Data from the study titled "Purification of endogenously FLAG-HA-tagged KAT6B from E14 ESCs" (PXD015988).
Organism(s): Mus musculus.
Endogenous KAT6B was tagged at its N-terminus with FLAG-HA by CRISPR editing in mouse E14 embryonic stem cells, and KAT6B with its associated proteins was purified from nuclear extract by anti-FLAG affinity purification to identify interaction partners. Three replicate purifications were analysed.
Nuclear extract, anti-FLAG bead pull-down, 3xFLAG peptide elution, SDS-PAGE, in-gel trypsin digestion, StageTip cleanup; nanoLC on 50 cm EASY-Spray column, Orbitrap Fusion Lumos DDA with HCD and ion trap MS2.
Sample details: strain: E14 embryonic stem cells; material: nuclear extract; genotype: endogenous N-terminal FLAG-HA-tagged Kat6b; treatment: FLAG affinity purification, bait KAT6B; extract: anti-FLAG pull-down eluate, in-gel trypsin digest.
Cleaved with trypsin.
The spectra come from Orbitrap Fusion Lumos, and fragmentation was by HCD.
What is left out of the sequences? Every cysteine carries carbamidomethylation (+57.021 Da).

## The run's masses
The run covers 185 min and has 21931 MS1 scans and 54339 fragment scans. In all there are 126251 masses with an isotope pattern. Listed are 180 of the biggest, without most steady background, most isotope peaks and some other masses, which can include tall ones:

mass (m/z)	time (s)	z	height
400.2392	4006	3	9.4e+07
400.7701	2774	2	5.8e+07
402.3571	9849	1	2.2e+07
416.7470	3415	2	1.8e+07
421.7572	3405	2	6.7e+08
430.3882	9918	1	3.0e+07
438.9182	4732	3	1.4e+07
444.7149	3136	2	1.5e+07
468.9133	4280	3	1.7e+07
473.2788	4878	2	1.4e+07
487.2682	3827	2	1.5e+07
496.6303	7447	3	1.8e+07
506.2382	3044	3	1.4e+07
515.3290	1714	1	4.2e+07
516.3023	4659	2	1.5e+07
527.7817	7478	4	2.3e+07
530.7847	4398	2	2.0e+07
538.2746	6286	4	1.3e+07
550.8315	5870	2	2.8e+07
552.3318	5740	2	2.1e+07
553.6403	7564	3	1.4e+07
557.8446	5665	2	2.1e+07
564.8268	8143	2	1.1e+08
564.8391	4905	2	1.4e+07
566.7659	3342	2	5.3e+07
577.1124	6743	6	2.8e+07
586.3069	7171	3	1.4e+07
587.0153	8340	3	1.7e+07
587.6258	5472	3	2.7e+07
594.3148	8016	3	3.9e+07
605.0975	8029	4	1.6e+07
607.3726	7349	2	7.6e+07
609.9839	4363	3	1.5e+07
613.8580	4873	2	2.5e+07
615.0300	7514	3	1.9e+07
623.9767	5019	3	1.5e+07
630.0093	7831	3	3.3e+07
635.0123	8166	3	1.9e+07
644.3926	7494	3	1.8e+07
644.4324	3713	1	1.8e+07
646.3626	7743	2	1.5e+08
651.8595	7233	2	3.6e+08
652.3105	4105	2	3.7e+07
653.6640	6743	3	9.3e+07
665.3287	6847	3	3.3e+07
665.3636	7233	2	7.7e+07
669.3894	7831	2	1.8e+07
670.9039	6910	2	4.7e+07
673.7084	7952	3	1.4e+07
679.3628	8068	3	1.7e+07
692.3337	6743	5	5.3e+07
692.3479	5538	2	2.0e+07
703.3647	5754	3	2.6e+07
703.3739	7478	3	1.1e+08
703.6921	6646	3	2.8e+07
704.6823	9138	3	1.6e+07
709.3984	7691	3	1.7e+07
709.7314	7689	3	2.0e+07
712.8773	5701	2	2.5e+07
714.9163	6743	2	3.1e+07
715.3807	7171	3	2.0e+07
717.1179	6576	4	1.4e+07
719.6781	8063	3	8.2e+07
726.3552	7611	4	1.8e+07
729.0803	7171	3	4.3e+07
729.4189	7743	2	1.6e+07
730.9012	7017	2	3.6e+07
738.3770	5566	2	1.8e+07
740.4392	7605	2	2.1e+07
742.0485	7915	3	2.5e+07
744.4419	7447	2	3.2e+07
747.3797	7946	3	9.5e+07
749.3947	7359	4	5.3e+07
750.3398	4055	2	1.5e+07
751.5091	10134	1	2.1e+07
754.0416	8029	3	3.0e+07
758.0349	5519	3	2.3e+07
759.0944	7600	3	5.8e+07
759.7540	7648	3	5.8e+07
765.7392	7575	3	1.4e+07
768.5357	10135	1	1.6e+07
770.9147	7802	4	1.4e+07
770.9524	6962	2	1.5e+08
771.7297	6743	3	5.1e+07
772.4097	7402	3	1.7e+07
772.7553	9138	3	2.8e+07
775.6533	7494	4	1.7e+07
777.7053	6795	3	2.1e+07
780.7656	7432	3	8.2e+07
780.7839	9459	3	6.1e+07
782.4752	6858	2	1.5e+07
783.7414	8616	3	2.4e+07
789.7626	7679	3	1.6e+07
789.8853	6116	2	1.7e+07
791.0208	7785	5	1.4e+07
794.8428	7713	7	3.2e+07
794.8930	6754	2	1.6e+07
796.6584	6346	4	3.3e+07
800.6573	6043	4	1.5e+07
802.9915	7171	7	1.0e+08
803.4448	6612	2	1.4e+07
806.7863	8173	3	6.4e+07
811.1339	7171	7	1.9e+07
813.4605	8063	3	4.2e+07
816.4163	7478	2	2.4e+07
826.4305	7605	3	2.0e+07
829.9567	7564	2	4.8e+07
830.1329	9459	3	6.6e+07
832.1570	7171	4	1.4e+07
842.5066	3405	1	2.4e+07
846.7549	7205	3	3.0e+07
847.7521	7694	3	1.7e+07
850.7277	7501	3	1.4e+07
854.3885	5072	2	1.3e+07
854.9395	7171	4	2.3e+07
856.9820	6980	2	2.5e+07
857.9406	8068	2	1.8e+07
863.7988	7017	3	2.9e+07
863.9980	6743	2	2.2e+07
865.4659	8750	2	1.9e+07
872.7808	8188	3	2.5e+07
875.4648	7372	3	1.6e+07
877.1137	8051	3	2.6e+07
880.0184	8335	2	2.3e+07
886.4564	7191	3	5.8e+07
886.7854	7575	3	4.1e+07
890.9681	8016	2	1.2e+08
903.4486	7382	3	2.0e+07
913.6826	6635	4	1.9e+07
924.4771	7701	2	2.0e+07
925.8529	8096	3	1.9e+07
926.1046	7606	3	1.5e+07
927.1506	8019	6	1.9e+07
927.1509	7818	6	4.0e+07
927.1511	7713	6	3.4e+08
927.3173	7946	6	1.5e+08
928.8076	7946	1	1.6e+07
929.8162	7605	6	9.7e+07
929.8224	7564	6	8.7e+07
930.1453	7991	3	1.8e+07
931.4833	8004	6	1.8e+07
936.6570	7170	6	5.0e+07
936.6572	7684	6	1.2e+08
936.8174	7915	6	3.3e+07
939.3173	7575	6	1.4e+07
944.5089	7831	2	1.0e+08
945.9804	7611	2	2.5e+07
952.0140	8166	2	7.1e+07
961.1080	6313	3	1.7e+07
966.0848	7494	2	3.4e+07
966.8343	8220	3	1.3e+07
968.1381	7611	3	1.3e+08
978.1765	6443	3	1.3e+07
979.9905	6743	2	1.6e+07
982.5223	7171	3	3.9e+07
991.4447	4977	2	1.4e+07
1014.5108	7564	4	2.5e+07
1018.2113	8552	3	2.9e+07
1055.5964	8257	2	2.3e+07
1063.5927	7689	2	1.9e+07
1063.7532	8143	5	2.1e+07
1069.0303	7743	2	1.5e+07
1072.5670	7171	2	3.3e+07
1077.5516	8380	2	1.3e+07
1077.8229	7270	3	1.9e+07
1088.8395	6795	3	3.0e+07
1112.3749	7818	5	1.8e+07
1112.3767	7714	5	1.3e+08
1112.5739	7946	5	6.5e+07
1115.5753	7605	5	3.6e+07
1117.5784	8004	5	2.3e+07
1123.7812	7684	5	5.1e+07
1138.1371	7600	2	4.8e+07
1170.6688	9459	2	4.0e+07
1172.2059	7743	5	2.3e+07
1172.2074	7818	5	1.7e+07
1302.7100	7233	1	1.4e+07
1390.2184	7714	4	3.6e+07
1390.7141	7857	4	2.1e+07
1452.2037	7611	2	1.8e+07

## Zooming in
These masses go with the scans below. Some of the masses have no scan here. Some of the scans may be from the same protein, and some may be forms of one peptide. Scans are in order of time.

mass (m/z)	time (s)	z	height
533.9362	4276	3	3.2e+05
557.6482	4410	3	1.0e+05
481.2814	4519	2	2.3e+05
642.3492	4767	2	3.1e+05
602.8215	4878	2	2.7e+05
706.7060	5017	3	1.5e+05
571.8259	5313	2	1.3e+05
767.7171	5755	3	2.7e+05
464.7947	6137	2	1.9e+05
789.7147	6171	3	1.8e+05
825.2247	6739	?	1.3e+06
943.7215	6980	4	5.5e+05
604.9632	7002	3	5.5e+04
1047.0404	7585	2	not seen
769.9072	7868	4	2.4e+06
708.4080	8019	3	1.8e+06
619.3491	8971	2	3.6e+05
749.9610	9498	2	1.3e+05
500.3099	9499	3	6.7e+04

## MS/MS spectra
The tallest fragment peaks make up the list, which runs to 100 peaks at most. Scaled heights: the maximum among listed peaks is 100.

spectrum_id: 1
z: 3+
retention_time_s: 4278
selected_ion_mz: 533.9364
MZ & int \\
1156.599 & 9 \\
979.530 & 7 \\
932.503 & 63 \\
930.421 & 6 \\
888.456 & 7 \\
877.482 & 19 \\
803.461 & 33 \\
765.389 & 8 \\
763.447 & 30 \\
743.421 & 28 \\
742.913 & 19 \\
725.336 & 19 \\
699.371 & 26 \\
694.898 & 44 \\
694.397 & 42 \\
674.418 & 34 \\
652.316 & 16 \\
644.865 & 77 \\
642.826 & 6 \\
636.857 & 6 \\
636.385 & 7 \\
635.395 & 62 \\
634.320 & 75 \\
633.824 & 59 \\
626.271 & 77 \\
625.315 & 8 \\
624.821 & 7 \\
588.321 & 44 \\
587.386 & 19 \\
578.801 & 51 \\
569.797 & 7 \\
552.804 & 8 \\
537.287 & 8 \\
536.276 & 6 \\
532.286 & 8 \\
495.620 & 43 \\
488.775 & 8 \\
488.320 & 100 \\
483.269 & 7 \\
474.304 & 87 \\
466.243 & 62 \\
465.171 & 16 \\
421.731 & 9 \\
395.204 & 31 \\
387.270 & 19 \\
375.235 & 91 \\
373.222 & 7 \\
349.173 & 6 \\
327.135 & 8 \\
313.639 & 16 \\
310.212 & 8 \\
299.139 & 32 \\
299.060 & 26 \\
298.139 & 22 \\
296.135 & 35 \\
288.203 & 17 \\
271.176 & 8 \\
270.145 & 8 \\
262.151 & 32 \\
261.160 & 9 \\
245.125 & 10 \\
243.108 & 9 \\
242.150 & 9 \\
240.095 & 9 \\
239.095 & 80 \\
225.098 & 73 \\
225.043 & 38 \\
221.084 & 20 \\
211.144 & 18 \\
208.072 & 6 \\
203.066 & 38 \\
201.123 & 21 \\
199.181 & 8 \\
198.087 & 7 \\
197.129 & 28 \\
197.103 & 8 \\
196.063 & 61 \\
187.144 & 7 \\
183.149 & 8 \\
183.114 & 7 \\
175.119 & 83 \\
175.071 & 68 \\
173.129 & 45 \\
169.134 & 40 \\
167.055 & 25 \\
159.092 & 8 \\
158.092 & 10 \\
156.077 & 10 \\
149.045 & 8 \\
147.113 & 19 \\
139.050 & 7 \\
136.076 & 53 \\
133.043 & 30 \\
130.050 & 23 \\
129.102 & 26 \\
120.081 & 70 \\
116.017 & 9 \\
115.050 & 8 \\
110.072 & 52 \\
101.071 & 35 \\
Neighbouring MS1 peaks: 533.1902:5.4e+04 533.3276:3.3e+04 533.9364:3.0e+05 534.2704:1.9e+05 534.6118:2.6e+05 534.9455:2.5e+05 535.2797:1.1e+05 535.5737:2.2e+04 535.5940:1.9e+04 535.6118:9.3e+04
Peak labels:
- 175.119: y1 +R
- 288.203: y2 +L
- 387.270: y3 +V
- 474.304: y4 +S
- 587.386: y5 +L
- 674.418: y6 +S
- 803.461: y7 +E
- 932.503: y8 +E
- 1156.599: y10 +SH
- 578.801: y10++
- 642.826: y11++ +Q
- 699.371: y12++ +I
- 203.066: b2 +DS
- 158.092: y1-NH3
- 271.176: y2-NH3
- 569.797: y10-H2O++
- 633.824: y11-H2O++
- 634.320: y11-NH3++
- 298.139: b3-H2O
- 175.071: a2
- 101.071: imm(Q)
- 110.072: imm(H)
Assignment: DSIQSHEESLSVLR
Match confidence: almost certain
Protein: Fanconi anemia group I protein homolog (Fanci, Q8K368)
Another precursor seems to contribute: SHAVACVNQFIISR [z=3] - b2 225.098, y2 262.151, b3 296.135, y3 375.235, b4 395.204, b5 466.243, y4 488.320, b6 626.271, b7 725.336, y6 763.447, y7 877.482

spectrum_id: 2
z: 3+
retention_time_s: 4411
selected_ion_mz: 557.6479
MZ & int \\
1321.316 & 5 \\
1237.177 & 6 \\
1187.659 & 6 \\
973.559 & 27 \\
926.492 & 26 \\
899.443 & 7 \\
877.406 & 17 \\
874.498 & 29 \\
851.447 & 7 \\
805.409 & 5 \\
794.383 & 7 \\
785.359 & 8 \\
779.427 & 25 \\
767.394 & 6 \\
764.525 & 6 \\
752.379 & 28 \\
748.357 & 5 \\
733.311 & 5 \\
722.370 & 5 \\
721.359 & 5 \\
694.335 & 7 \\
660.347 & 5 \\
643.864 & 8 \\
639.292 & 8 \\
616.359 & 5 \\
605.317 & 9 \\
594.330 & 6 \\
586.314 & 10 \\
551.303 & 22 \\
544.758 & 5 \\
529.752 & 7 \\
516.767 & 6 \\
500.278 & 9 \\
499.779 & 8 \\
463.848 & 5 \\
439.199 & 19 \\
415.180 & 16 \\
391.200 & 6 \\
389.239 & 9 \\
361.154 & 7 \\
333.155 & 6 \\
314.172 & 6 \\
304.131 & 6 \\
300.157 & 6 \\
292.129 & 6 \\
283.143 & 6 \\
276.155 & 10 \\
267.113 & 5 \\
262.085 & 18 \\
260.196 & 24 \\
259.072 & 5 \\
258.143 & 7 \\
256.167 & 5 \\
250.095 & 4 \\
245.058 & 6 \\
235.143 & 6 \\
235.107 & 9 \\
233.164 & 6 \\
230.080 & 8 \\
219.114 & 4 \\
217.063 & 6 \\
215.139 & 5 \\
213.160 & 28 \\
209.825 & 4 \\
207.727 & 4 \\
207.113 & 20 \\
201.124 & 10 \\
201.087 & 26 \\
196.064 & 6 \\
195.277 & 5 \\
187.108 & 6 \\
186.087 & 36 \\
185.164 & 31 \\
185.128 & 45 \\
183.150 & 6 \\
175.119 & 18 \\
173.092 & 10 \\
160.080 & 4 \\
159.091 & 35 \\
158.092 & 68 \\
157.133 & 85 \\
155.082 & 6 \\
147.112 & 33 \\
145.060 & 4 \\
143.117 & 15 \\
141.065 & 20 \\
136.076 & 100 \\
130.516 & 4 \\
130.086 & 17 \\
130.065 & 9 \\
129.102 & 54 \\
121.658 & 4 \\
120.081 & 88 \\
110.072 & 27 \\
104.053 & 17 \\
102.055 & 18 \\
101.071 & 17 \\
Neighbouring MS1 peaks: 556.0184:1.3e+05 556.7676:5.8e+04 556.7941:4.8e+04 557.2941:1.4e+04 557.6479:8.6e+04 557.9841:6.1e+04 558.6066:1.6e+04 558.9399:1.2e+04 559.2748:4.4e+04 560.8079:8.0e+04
Peak labels:
- 147.112: y1 +K
- 874.498: y7
- 973.559: y8 +V
- 1187.659: y10 +DV
- 594.330: y10++
- 643.864: y11++ +V
- 185.128: b2 +AL
- 256.167: b3 +A
- 129.102: y1-H2O
- 130.086: y1-NH3
- 779.427: b8-H2O
- 157.133: a2
- 101.071: imm(Q)
- 102.055: imm(E)
Assignment: ALAEVDVVTLEQQKK
Match confidence: almost certain
Protein: WD repeat-containing protein 46 (Wdr46, Q9Z0H1)

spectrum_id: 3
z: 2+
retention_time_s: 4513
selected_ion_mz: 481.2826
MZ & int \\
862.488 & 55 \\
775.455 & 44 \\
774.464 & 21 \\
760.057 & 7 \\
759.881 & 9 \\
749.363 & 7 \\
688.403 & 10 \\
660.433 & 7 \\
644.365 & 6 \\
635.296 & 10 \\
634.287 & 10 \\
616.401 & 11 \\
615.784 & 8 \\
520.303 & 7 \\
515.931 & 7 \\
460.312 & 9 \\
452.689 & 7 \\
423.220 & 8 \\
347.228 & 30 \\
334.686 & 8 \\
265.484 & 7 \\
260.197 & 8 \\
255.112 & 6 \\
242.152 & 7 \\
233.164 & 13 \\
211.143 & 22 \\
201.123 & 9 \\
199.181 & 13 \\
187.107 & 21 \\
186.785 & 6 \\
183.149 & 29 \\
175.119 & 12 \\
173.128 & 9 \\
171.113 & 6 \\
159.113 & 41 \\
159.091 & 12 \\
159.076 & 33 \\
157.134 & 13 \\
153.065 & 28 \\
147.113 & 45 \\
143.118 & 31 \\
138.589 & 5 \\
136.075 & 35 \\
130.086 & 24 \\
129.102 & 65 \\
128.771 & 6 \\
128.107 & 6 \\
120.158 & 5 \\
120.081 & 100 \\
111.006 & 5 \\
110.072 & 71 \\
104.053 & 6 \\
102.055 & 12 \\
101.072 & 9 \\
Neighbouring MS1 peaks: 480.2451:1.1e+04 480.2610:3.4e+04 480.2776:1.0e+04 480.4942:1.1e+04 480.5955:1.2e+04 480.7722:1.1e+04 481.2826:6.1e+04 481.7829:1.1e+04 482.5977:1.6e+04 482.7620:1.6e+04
Peak labels:
- 147.113: y1 +K
- 260.197: y2 +L
- 347.228: y3 +S
- 460.312: y4 +L
- 660.433: y6 +SL
- 775.455: y7 +D
- 862.488: y8 +S
- 187.107: b2 +VS
- 129.102: y1-H2O
- 130.086: y1-NH3
- 159.113: a2
Assignment: VSDSLLSLK
Match confidence: almost certain
Protein: Fanconi anemia group I protein homolog (Fanci, Q8K368)

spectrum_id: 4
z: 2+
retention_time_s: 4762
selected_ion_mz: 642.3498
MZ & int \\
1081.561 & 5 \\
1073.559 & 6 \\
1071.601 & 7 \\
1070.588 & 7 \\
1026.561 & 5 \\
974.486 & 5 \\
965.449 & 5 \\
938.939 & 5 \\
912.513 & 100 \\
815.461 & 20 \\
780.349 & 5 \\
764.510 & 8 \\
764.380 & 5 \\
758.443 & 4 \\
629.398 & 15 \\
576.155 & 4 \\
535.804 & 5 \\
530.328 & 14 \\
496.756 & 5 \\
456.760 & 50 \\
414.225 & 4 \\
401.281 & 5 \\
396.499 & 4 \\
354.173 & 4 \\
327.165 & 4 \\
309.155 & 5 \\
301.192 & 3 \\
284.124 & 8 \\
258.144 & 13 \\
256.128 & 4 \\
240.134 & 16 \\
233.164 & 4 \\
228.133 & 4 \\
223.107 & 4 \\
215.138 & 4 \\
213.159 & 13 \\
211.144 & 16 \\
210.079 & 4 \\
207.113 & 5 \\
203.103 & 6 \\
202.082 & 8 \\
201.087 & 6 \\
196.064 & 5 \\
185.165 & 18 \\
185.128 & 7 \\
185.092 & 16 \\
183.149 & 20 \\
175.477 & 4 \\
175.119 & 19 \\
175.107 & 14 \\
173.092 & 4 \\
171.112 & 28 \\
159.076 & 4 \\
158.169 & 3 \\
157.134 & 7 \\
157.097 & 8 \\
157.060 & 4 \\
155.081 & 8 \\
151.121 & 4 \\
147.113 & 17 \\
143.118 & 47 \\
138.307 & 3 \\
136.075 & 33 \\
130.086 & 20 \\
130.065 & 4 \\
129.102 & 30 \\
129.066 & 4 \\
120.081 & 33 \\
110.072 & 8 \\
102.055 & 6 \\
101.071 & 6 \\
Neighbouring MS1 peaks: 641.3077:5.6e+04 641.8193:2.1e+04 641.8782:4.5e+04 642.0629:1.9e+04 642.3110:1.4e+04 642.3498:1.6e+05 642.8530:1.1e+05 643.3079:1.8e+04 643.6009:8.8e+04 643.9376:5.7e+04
Peak labels:
- 175.119: y1 +R
- 530.328: y4 +EIL
- 629.398: y5 +V
- 758.443: y6 +E
- 815.461: y7 +G
- 912.513: y8 +P
- 456.760: y8++
- 1026.561: y9 +N
- 171.112: b2 +GL
- 258.144: b3 +S
- 240.134: b3-H2O
- 354.173: b4-H2O
- 143.118: a2
- 155.081: int. PG
- 202.082: int. SN
- 284.124: int. PGE
- 102.055: imm(E)
Assignment: GLSNPGEVEILR
Match confidence: almost certain
Protein: Retinoic acid receptor RXR-beta (Rxrb, P28704)

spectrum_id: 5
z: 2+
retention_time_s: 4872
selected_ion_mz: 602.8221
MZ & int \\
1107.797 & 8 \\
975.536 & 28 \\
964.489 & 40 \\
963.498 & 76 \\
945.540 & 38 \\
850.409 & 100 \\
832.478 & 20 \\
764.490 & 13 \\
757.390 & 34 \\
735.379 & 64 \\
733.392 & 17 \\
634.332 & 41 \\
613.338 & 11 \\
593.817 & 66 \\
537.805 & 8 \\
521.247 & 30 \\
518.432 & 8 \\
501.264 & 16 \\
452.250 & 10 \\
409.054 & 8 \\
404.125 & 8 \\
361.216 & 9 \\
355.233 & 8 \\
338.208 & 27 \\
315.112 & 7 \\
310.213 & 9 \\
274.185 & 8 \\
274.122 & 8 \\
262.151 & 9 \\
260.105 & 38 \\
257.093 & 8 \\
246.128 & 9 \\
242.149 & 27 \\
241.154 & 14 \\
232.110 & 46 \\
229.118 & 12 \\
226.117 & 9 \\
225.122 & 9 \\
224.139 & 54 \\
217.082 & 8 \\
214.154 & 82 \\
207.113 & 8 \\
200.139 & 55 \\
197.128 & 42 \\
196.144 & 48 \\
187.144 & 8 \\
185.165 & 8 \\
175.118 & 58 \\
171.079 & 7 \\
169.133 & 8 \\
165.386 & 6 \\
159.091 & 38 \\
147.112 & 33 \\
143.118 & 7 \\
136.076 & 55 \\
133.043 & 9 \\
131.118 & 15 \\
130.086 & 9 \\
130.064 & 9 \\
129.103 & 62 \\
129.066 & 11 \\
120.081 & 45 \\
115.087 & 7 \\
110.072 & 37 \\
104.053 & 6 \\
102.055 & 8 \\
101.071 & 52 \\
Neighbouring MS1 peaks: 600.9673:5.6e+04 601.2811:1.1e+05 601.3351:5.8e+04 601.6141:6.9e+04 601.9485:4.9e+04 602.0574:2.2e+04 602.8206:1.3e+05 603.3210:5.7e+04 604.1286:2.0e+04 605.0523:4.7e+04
Peak labels:
- 175.118: y1 +R
- 274.185: y2 +V
- 361.216: y3 +S
- 521.247: y4 +C
- 634.332: y5 +L
- 735.379: y6 +T
- 850.409: y7 +D
- 963.498: y8 +I
- 242.149: b2 +QL
- 355.233: b3 +I
- 224.139: b2-H2O
- 225.122: b2-NH3
- 338.208: b3-NH3
- 452.250: b4-H2O
- 101.071: a1
- 214.154: a2
- 593.817: prec-H2O++
- 217.082: int. DT
- 229.118: int. ID
- 246.128: int. LC-CO
- 274.122: int. LC
- 133.043: imm(C(cam))
Assignment: QLIDTLCSVR
Match confidence: almost certain
Protein: Fanconi anemia group I protein homolog (Fanci, Q8K368)

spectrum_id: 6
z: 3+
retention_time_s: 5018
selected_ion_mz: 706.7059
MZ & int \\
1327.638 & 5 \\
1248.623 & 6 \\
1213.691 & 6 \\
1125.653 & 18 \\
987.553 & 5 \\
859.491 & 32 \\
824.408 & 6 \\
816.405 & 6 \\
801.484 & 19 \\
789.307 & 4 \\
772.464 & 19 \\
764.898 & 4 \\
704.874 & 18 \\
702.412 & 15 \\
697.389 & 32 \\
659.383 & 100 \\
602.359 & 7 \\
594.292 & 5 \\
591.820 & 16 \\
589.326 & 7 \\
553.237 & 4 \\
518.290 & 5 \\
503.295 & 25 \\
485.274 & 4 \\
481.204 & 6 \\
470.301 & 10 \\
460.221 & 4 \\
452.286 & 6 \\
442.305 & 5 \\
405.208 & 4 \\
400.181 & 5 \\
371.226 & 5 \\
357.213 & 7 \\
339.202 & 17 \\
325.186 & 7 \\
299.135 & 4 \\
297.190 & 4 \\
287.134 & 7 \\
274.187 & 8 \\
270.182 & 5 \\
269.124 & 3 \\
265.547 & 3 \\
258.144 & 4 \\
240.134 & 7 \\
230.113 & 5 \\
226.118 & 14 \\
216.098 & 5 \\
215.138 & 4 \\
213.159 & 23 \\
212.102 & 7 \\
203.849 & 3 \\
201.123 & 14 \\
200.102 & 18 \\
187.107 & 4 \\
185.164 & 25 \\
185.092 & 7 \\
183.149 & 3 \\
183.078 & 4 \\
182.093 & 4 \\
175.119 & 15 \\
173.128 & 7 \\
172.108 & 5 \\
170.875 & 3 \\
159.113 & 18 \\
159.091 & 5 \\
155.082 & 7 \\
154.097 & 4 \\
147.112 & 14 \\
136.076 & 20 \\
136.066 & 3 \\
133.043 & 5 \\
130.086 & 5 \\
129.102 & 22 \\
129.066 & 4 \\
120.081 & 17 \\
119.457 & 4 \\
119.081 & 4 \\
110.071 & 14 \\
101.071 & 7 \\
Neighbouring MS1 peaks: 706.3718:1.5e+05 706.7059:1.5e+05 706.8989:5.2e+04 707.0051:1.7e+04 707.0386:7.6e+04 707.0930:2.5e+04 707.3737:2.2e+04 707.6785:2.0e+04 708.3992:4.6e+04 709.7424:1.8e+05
Peak labels:
- 175.119: y1 +R
- 274.187: y2 +V
- 503.295: y4 +TQ
- 602.359: y5 +V
- 659.383: y6 +G
- 772.464: y7 +I
- 859.491: y8 +S
- 987.553: y9 +Q
- 1248.623: y11 +CT
- 824.408: y15++
- 213.159: b2 +VL
- 270.182: b3 +G
- 357.213: b4 +S
- 470.301: b5 +L
- 485.274: y4-H2O
- 339.202: b4-H2O
- 452.286: b5-H2O
- 1327.638: b13-H2O
- 185.164: a2
- 442.305: a5
- 240.134: int. LGS-H2O
- 258.144: int. LGS
- 371.226: int. LGSL
- 400.181: int. PSSQ
- 101.071: imm(Q)
- 133.043: imm(C(cam))
Assignment: VLGSLPSSQCTQSIGVTQVR via the M+1 peak
Match confidence: almost certain
Protein: Fanconi anemia group I protein homolog (Fanci, Q8K368)

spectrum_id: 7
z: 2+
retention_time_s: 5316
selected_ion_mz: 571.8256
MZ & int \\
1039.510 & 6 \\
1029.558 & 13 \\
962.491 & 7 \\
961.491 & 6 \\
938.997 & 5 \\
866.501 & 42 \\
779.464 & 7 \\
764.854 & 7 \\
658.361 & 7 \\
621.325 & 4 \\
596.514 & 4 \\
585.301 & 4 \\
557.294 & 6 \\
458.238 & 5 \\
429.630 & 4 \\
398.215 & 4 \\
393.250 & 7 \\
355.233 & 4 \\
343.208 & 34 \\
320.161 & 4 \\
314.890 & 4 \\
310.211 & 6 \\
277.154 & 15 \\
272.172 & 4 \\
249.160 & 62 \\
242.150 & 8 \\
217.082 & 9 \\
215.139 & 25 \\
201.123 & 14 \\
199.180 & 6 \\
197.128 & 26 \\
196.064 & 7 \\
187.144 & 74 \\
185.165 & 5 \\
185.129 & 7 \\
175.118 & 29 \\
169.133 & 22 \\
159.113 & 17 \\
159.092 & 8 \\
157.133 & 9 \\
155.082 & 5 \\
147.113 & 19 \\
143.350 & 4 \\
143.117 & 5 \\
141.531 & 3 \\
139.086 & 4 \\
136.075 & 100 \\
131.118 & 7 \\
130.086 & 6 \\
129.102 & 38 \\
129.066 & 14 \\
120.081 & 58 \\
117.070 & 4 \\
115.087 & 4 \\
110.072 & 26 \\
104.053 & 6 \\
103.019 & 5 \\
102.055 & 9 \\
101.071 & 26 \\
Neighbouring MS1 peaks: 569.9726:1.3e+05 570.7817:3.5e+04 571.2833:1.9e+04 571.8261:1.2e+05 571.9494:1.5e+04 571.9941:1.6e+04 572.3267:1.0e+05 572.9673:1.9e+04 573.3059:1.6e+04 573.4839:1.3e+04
Peak labels:
- 147.113: y1 +K
- 393.250: y3 +FV
- 779.464: y7
- 866.501: y8 +S
- 1029.558: y9 +Y
- 277.154: b2 +IY
- 129.102: y1-H2O
- 130.086: y1-NH3
- 249.160: a2
- 320.161: int. TAF
- 120.081: imm(F)
- 136.075: imm(Y)
Assignment: IYSTLTAFVK
Match confidence: almost certain
Protein: Fanconi anemia group I protein homolog (Fanci, Q8K368)

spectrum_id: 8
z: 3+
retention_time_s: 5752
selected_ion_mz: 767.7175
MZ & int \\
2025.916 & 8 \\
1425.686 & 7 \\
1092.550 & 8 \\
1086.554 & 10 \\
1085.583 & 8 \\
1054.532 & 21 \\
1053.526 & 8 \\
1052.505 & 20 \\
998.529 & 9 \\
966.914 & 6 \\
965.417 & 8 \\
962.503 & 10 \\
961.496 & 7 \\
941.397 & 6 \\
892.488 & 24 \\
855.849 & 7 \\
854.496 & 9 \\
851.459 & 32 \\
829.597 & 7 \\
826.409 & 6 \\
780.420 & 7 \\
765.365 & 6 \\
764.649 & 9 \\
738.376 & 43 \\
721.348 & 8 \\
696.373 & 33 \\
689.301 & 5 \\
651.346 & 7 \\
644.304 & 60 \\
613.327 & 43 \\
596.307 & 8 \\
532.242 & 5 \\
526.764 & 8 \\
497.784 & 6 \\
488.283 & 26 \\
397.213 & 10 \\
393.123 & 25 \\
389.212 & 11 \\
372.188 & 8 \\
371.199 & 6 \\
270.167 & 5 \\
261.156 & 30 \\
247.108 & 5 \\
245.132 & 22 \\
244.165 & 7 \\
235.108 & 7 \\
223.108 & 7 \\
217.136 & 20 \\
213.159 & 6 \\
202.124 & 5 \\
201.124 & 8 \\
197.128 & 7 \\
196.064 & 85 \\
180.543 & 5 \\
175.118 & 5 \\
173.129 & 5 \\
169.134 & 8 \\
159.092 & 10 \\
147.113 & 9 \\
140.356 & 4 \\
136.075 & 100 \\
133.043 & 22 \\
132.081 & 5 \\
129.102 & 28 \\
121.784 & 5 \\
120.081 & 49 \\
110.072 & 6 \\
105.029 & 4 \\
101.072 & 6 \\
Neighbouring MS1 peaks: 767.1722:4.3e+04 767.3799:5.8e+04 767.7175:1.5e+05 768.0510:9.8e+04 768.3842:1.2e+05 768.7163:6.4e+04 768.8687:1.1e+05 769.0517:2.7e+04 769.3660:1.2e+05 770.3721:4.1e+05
Peak labels:
- 147.113: y1 +K
- 261.156: y2 +N
- 389.212: y3 +Q
- 488.283: y4 +V
- 651.346: y5 +Y
- 738.376: y6 +S
- 851.459: y7 +I
- 998.529: y8 +F
- 201.124: b2 +LS
- 696.373: b7
- 397.213: b8++ +P
- 892.488: b9 +V
- 1052.505: b10 +C
- 526.764: b10++
- 129.102: y1-H2O
- 372.188: y3-NH3
- 721.348: y6-NH3
- 173.129: a2
- 169.134: int. PV-CO
- 197.128: int. PV
- 235.108: int. SF
- 101.072: imm(Q)
- 110.072: imm(H)
- 120.081: imm(F)
- 133.043: imm(C(cam))
- 136.075: imm(Y)
Assignment: LSGSHLTPVCYSFISYVQNK via the M+1 peak
Match confidence: almost certain
Protein: Fanconi anemia group I protein homolog (Fanci, Q8K368)

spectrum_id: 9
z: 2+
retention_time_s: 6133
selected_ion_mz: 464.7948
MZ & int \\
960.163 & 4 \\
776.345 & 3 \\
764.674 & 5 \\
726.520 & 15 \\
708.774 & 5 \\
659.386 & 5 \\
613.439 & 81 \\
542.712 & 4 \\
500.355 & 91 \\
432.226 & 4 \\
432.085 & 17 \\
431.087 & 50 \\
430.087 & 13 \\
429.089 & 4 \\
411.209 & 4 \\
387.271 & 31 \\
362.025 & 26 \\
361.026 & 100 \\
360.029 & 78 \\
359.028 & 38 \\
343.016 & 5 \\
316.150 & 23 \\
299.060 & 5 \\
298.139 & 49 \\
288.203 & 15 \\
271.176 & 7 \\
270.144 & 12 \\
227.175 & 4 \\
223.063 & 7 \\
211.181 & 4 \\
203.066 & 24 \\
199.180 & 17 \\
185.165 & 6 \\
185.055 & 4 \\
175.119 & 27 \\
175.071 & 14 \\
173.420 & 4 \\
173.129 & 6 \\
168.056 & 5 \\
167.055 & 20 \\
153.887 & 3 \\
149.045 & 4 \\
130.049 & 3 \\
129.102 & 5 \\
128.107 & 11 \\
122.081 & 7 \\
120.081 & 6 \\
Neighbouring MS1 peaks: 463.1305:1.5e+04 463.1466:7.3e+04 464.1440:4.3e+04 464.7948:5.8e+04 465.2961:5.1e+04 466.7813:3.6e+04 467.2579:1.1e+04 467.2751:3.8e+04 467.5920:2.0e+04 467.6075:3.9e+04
Peak labels:
- 175.119: y1 +R
- 288.203: y2 +L
- 387.271: y3 +V
- 500.355: y4 +L
- 613.439: y5 +I
- 726.520: y6 +L
- 203.066: b2 +DS
- 316.150: b3 +L
- 271.176: y2-NH3
- 185.055: b2-H2O
- 298.139: b3-H2O
- 175.071: a2
- 199.180: int. LI-CO
- 227.175: int. LI
Assignment: DSLILVLR
Match confidence: almost certain
Protein: Fanconi anemia group I protein homolog (Fanci, Q8K368)

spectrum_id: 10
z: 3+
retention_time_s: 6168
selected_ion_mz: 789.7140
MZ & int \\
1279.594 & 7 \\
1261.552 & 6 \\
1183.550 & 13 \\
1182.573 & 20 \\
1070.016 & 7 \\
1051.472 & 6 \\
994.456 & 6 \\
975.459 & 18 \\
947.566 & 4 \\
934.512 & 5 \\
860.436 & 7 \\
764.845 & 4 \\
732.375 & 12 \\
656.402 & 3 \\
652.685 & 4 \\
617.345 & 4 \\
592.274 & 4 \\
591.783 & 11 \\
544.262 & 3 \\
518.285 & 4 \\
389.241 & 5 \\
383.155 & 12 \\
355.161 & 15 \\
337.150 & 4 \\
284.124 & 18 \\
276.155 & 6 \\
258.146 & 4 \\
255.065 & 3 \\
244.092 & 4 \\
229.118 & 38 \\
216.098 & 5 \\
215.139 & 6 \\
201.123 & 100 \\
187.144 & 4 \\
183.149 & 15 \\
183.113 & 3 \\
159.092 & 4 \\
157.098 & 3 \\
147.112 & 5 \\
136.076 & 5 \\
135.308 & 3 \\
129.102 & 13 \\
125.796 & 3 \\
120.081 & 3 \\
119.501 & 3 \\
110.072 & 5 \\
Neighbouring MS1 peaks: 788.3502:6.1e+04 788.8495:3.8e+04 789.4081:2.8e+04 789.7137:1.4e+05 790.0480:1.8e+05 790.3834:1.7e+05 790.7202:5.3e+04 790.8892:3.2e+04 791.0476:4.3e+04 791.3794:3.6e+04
Peak labels:
- 147.112: y1 +K
- 276.155: y2 +E
- 389.241: y3 +I
- 518.285: y4 +E
- 617.345: y5 +V
- 732.375: y6 +D
- 860.436: y7 +Q
- 975.459: y8 +D
- 1070.016: y19++
- 229.118: b2 +DL
- 994.456: b9
- 1279.594: b12 +LGD
- 129.102: y1-H2O
- 258.146: y2-H2O
- 201.123: a2
- 216.098: int. SQ
- 244.092: int. QD
- 110.072: imm(H)
Assignment: DLSQDIHGQLGDIDQDVEIEK
Match confidence: almost certain
Protein: Fanconi anemia group I protein homolog (Fanci, Q8K368)

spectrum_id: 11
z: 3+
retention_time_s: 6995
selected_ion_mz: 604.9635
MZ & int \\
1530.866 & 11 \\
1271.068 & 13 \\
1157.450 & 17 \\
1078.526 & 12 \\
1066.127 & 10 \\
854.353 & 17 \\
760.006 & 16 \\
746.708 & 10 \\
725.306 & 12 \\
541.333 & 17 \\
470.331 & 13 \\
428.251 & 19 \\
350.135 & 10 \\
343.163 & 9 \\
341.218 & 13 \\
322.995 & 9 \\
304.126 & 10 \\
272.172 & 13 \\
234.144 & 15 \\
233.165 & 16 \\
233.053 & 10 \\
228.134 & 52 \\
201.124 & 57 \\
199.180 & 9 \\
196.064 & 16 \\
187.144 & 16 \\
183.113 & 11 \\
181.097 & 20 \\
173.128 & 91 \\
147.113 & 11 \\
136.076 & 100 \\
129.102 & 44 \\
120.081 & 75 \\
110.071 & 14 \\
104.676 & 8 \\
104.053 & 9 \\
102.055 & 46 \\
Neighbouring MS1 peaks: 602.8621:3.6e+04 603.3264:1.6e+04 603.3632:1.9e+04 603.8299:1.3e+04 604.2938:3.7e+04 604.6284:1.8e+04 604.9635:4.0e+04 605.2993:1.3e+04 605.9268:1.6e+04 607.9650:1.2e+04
Peak labels:
- 147.113: y1 +K
- 234.144: y2 +S
- 725.306: y6
- 854.353: y7 +E
- 1157.450: y10 +SSE
- 201.124: b2 +SL
- 428.251: b4 +LN
- 541.333: b5 +L
- 129.102: y1-H2O
- 183.113: b2-H2O
- 173.128: a2
- 228.134: int. LN
- 341.218: int. LLN
- 102.055: imm(E)
- 120.081: imm(F)
Assignment: SLLNLLSSEEDDFNSK via the M+2 peak
Match confidence: almost certain
Protein: Fanconi anemia group I protein homolog (Fanci, Q8K368)

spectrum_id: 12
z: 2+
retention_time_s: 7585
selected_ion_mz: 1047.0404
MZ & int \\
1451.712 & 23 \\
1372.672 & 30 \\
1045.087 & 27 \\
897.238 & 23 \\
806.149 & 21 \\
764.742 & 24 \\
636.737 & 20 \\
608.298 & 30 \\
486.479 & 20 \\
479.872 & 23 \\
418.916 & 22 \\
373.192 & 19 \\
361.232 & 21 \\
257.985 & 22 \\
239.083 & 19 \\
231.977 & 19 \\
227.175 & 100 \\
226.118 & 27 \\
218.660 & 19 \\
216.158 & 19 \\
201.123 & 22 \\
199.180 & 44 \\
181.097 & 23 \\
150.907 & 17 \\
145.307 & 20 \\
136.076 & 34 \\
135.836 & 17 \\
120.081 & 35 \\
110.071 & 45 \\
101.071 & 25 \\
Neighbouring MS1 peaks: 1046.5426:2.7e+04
Peak labels:
- 608.298: y5
- 1451.712: y12
- 227.175: b2 +LL
- 199.180: a2
- 373.192: int. QML
- 101.071: imm(Q)
- 120.081: imm(F)
Assignment: LLEPTSPQFVQMLSWTSK via the M+1 peak
Match confidence: about even
Protein: Fanconi anemia group I protein homolog (Fanci, Q8K368), if the peptide is right

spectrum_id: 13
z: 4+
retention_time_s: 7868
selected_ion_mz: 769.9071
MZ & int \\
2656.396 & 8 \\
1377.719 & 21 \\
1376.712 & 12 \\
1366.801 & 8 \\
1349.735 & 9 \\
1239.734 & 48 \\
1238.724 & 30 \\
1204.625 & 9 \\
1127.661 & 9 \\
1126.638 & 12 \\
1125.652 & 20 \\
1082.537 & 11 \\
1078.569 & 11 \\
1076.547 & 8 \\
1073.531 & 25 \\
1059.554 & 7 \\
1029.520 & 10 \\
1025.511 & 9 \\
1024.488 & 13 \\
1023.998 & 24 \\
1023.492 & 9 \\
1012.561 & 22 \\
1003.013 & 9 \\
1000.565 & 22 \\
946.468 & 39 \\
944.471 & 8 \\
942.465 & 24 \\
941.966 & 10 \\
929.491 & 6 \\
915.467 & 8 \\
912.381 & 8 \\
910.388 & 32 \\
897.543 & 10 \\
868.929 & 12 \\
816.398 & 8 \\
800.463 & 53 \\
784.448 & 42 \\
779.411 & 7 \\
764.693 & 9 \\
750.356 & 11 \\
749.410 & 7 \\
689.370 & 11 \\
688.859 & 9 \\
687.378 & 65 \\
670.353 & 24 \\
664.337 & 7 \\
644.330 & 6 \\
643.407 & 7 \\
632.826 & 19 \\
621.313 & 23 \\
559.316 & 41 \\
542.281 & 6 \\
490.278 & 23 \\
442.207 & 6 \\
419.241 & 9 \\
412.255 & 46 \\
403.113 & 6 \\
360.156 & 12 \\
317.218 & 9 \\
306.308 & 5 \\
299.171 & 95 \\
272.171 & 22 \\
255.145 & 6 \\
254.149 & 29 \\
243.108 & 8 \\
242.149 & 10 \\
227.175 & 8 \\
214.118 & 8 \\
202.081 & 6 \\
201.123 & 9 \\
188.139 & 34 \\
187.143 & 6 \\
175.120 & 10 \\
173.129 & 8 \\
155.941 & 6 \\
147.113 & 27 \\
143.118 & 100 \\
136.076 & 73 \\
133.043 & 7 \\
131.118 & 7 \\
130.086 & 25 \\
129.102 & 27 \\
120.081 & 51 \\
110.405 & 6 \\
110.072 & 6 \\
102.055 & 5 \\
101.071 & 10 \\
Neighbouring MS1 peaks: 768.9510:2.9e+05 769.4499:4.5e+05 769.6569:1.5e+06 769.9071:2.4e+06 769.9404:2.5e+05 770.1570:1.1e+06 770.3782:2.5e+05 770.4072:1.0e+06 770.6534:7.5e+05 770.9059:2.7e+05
Peak labels:
- 147.113: y1 +K
- 317.218: y3 +AV
- 800.463: y7
- 1000.565: y9 +SL
- 559.316: b5
- 687.378: b6 +Q
- 816.398: b7 +E
- 1076.547: b9 +FL
- 1204.625: b10 +Q
- 946.468: b16++
- 1003.013: b17++ +L
- 129.102: y1-H2O
- 130.086: y1-NH3
- 542.281: b5-NH3
- 670.353: b6-NH3
- 1059.554: b9-NH3
- 644.330: b11-H2O++
- 1029.520: b18-H2O++
- 1073.531: b19-NH3++
- 299.171: int. QAV
- 442.207: int. QNQA
- 101.071: imm(Q)
- 102.055: imm(E)
- 120.081: imm(F)
Assignment: TTDKLQEFLQTLKDDDLASLLQNQAVK via the M+1 peak
Match confidence: highly likely
Protein: Fanconi anemia group I protein homolog (Fanci, Q8K368)

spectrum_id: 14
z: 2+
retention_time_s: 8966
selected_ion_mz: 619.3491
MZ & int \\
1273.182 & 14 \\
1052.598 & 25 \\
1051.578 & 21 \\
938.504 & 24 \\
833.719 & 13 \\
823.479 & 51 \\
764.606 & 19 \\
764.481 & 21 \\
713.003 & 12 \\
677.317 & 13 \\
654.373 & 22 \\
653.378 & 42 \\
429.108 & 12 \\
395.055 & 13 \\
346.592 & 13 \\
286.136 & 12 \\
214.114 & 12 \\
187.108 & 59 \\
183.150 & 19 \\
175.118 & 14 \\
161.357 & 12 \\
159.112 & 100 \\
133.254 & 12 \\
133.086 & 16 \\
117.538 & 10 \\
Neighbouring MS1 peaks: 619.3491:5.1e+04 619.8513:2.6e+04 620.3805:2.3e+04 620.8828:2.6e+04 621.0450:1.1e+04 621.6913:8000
Peak labels:
- 175.118: y1 +R
- 653.378: y5
- 823.479: y7 +GI
- 938.504: y8 +D
- 1051.578: y9 +L
- 187.108: b2 +SV
- 159.112: a2
- 286.136: int. LDG
Assignment: SVLDGIIAFFR
Match confidence: almost certain
Protein: Fanconi anemia group I protein homolog (Fanci, Q8K368)

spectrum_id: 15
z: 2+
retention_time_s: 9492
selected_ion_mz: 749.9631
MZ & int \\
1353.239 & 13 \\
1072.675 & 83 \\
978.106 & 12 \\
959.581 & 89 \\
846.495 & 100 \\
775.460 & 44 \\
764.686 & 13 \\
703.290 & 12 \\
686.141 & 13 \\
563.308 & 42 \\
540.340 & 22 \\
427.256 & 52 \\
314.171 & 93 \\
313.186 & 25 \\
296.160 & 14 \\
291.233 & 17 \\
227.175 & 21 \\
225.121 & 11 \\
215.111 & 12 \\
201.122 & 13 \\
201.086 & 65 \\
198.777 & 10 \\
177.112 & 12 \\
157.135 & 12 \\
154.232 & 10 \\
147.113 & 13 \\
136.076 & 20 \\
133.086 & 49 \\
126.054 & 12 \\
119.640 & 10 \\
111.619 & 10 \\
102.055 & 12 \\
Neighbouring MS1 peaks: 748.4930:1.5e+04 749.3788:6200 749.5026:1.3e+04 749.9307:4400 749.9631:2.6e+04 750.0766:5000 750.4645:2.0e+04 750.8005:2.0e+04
Peak labels:
- 563.308: y5
- 775.460: y7 +VL
- 846.495: y8 +A
- 959.581: y9 +I
- 1072.675: y10 +L
- 201.086: b2 +EA
- 314.171: b3 +L
- 427.256: b4 +L
- 540.340: b5 +L
- 296.160: b3-H2O
- 102.055: a1
- 201.122: int. LS
- 227.175: int. LL
Assignment: EALLLIAVLSTLSR
Match confidence: almost certain
Protein: Fanconi anemia group I protein homolog (Fanci, Q8K368)

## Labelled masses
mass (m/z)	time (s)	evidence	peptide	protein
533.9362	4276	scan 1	DSIQSHEESLSVLR	Fanci
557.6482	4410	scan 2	ALAEVDVVTLEQQKK	Wdr46
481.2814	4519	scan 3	VSDSLLSLK	Fanci
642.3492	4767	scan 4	GLSNPGEVEILR	Rxrb
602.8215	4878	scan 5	QLIDTLCSVR	Fanci
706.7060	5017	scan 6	VLGSLPSSQCTQSIGVTQVR via the M+1 peak	Fanci
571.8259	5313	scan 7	IYSTLTAFVK	Fanci
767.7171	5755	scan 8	LSGSHLTPVCYSFISYVQNK via the M+1 peak	Fanci
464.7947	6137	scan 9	DSLILVLR	Fanci
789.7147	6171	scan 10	DLSQDIHGQLGDIDQDVEIEK	Fanci
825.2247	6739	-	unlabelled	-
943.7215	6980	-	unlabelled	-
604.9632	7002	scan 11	SLLNLLSSEEDDFNSK via the M+2 peak	Fanci
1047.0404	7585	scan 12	LLEPTSPQFVQMLSWTSK via the M+1 peak (uncertain)	Fanci, if the peptide is right
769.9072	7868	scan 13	TTDKLQEFLQTLKDDDLASLLQNQAVK via the M+1 peak	Fanci
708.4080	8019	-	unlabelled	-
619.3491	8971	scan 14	SVLDGIIAFFR	Fanci
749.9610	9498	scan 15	EALLLIAVLSTLSR	Fanci
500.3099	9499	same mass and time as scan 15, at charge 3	EALLLIAVLSTLSR	Fanci

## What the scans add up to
- Scans 1, 3, 5, 6, 7, 8, 9, 10, 11, 13, 14 and 15: 12 peptides of Fanconi anemia group I protein homolog (Fanci, Q8K368). These scans cover residues 13-39, 159-168, 228-238, 514-521, 548-567, 799-807, 819-832, 961-990, 1044-1064, 1170-1179 and 1201-1220 of its 1330 residues. Scan 12 may belong here too.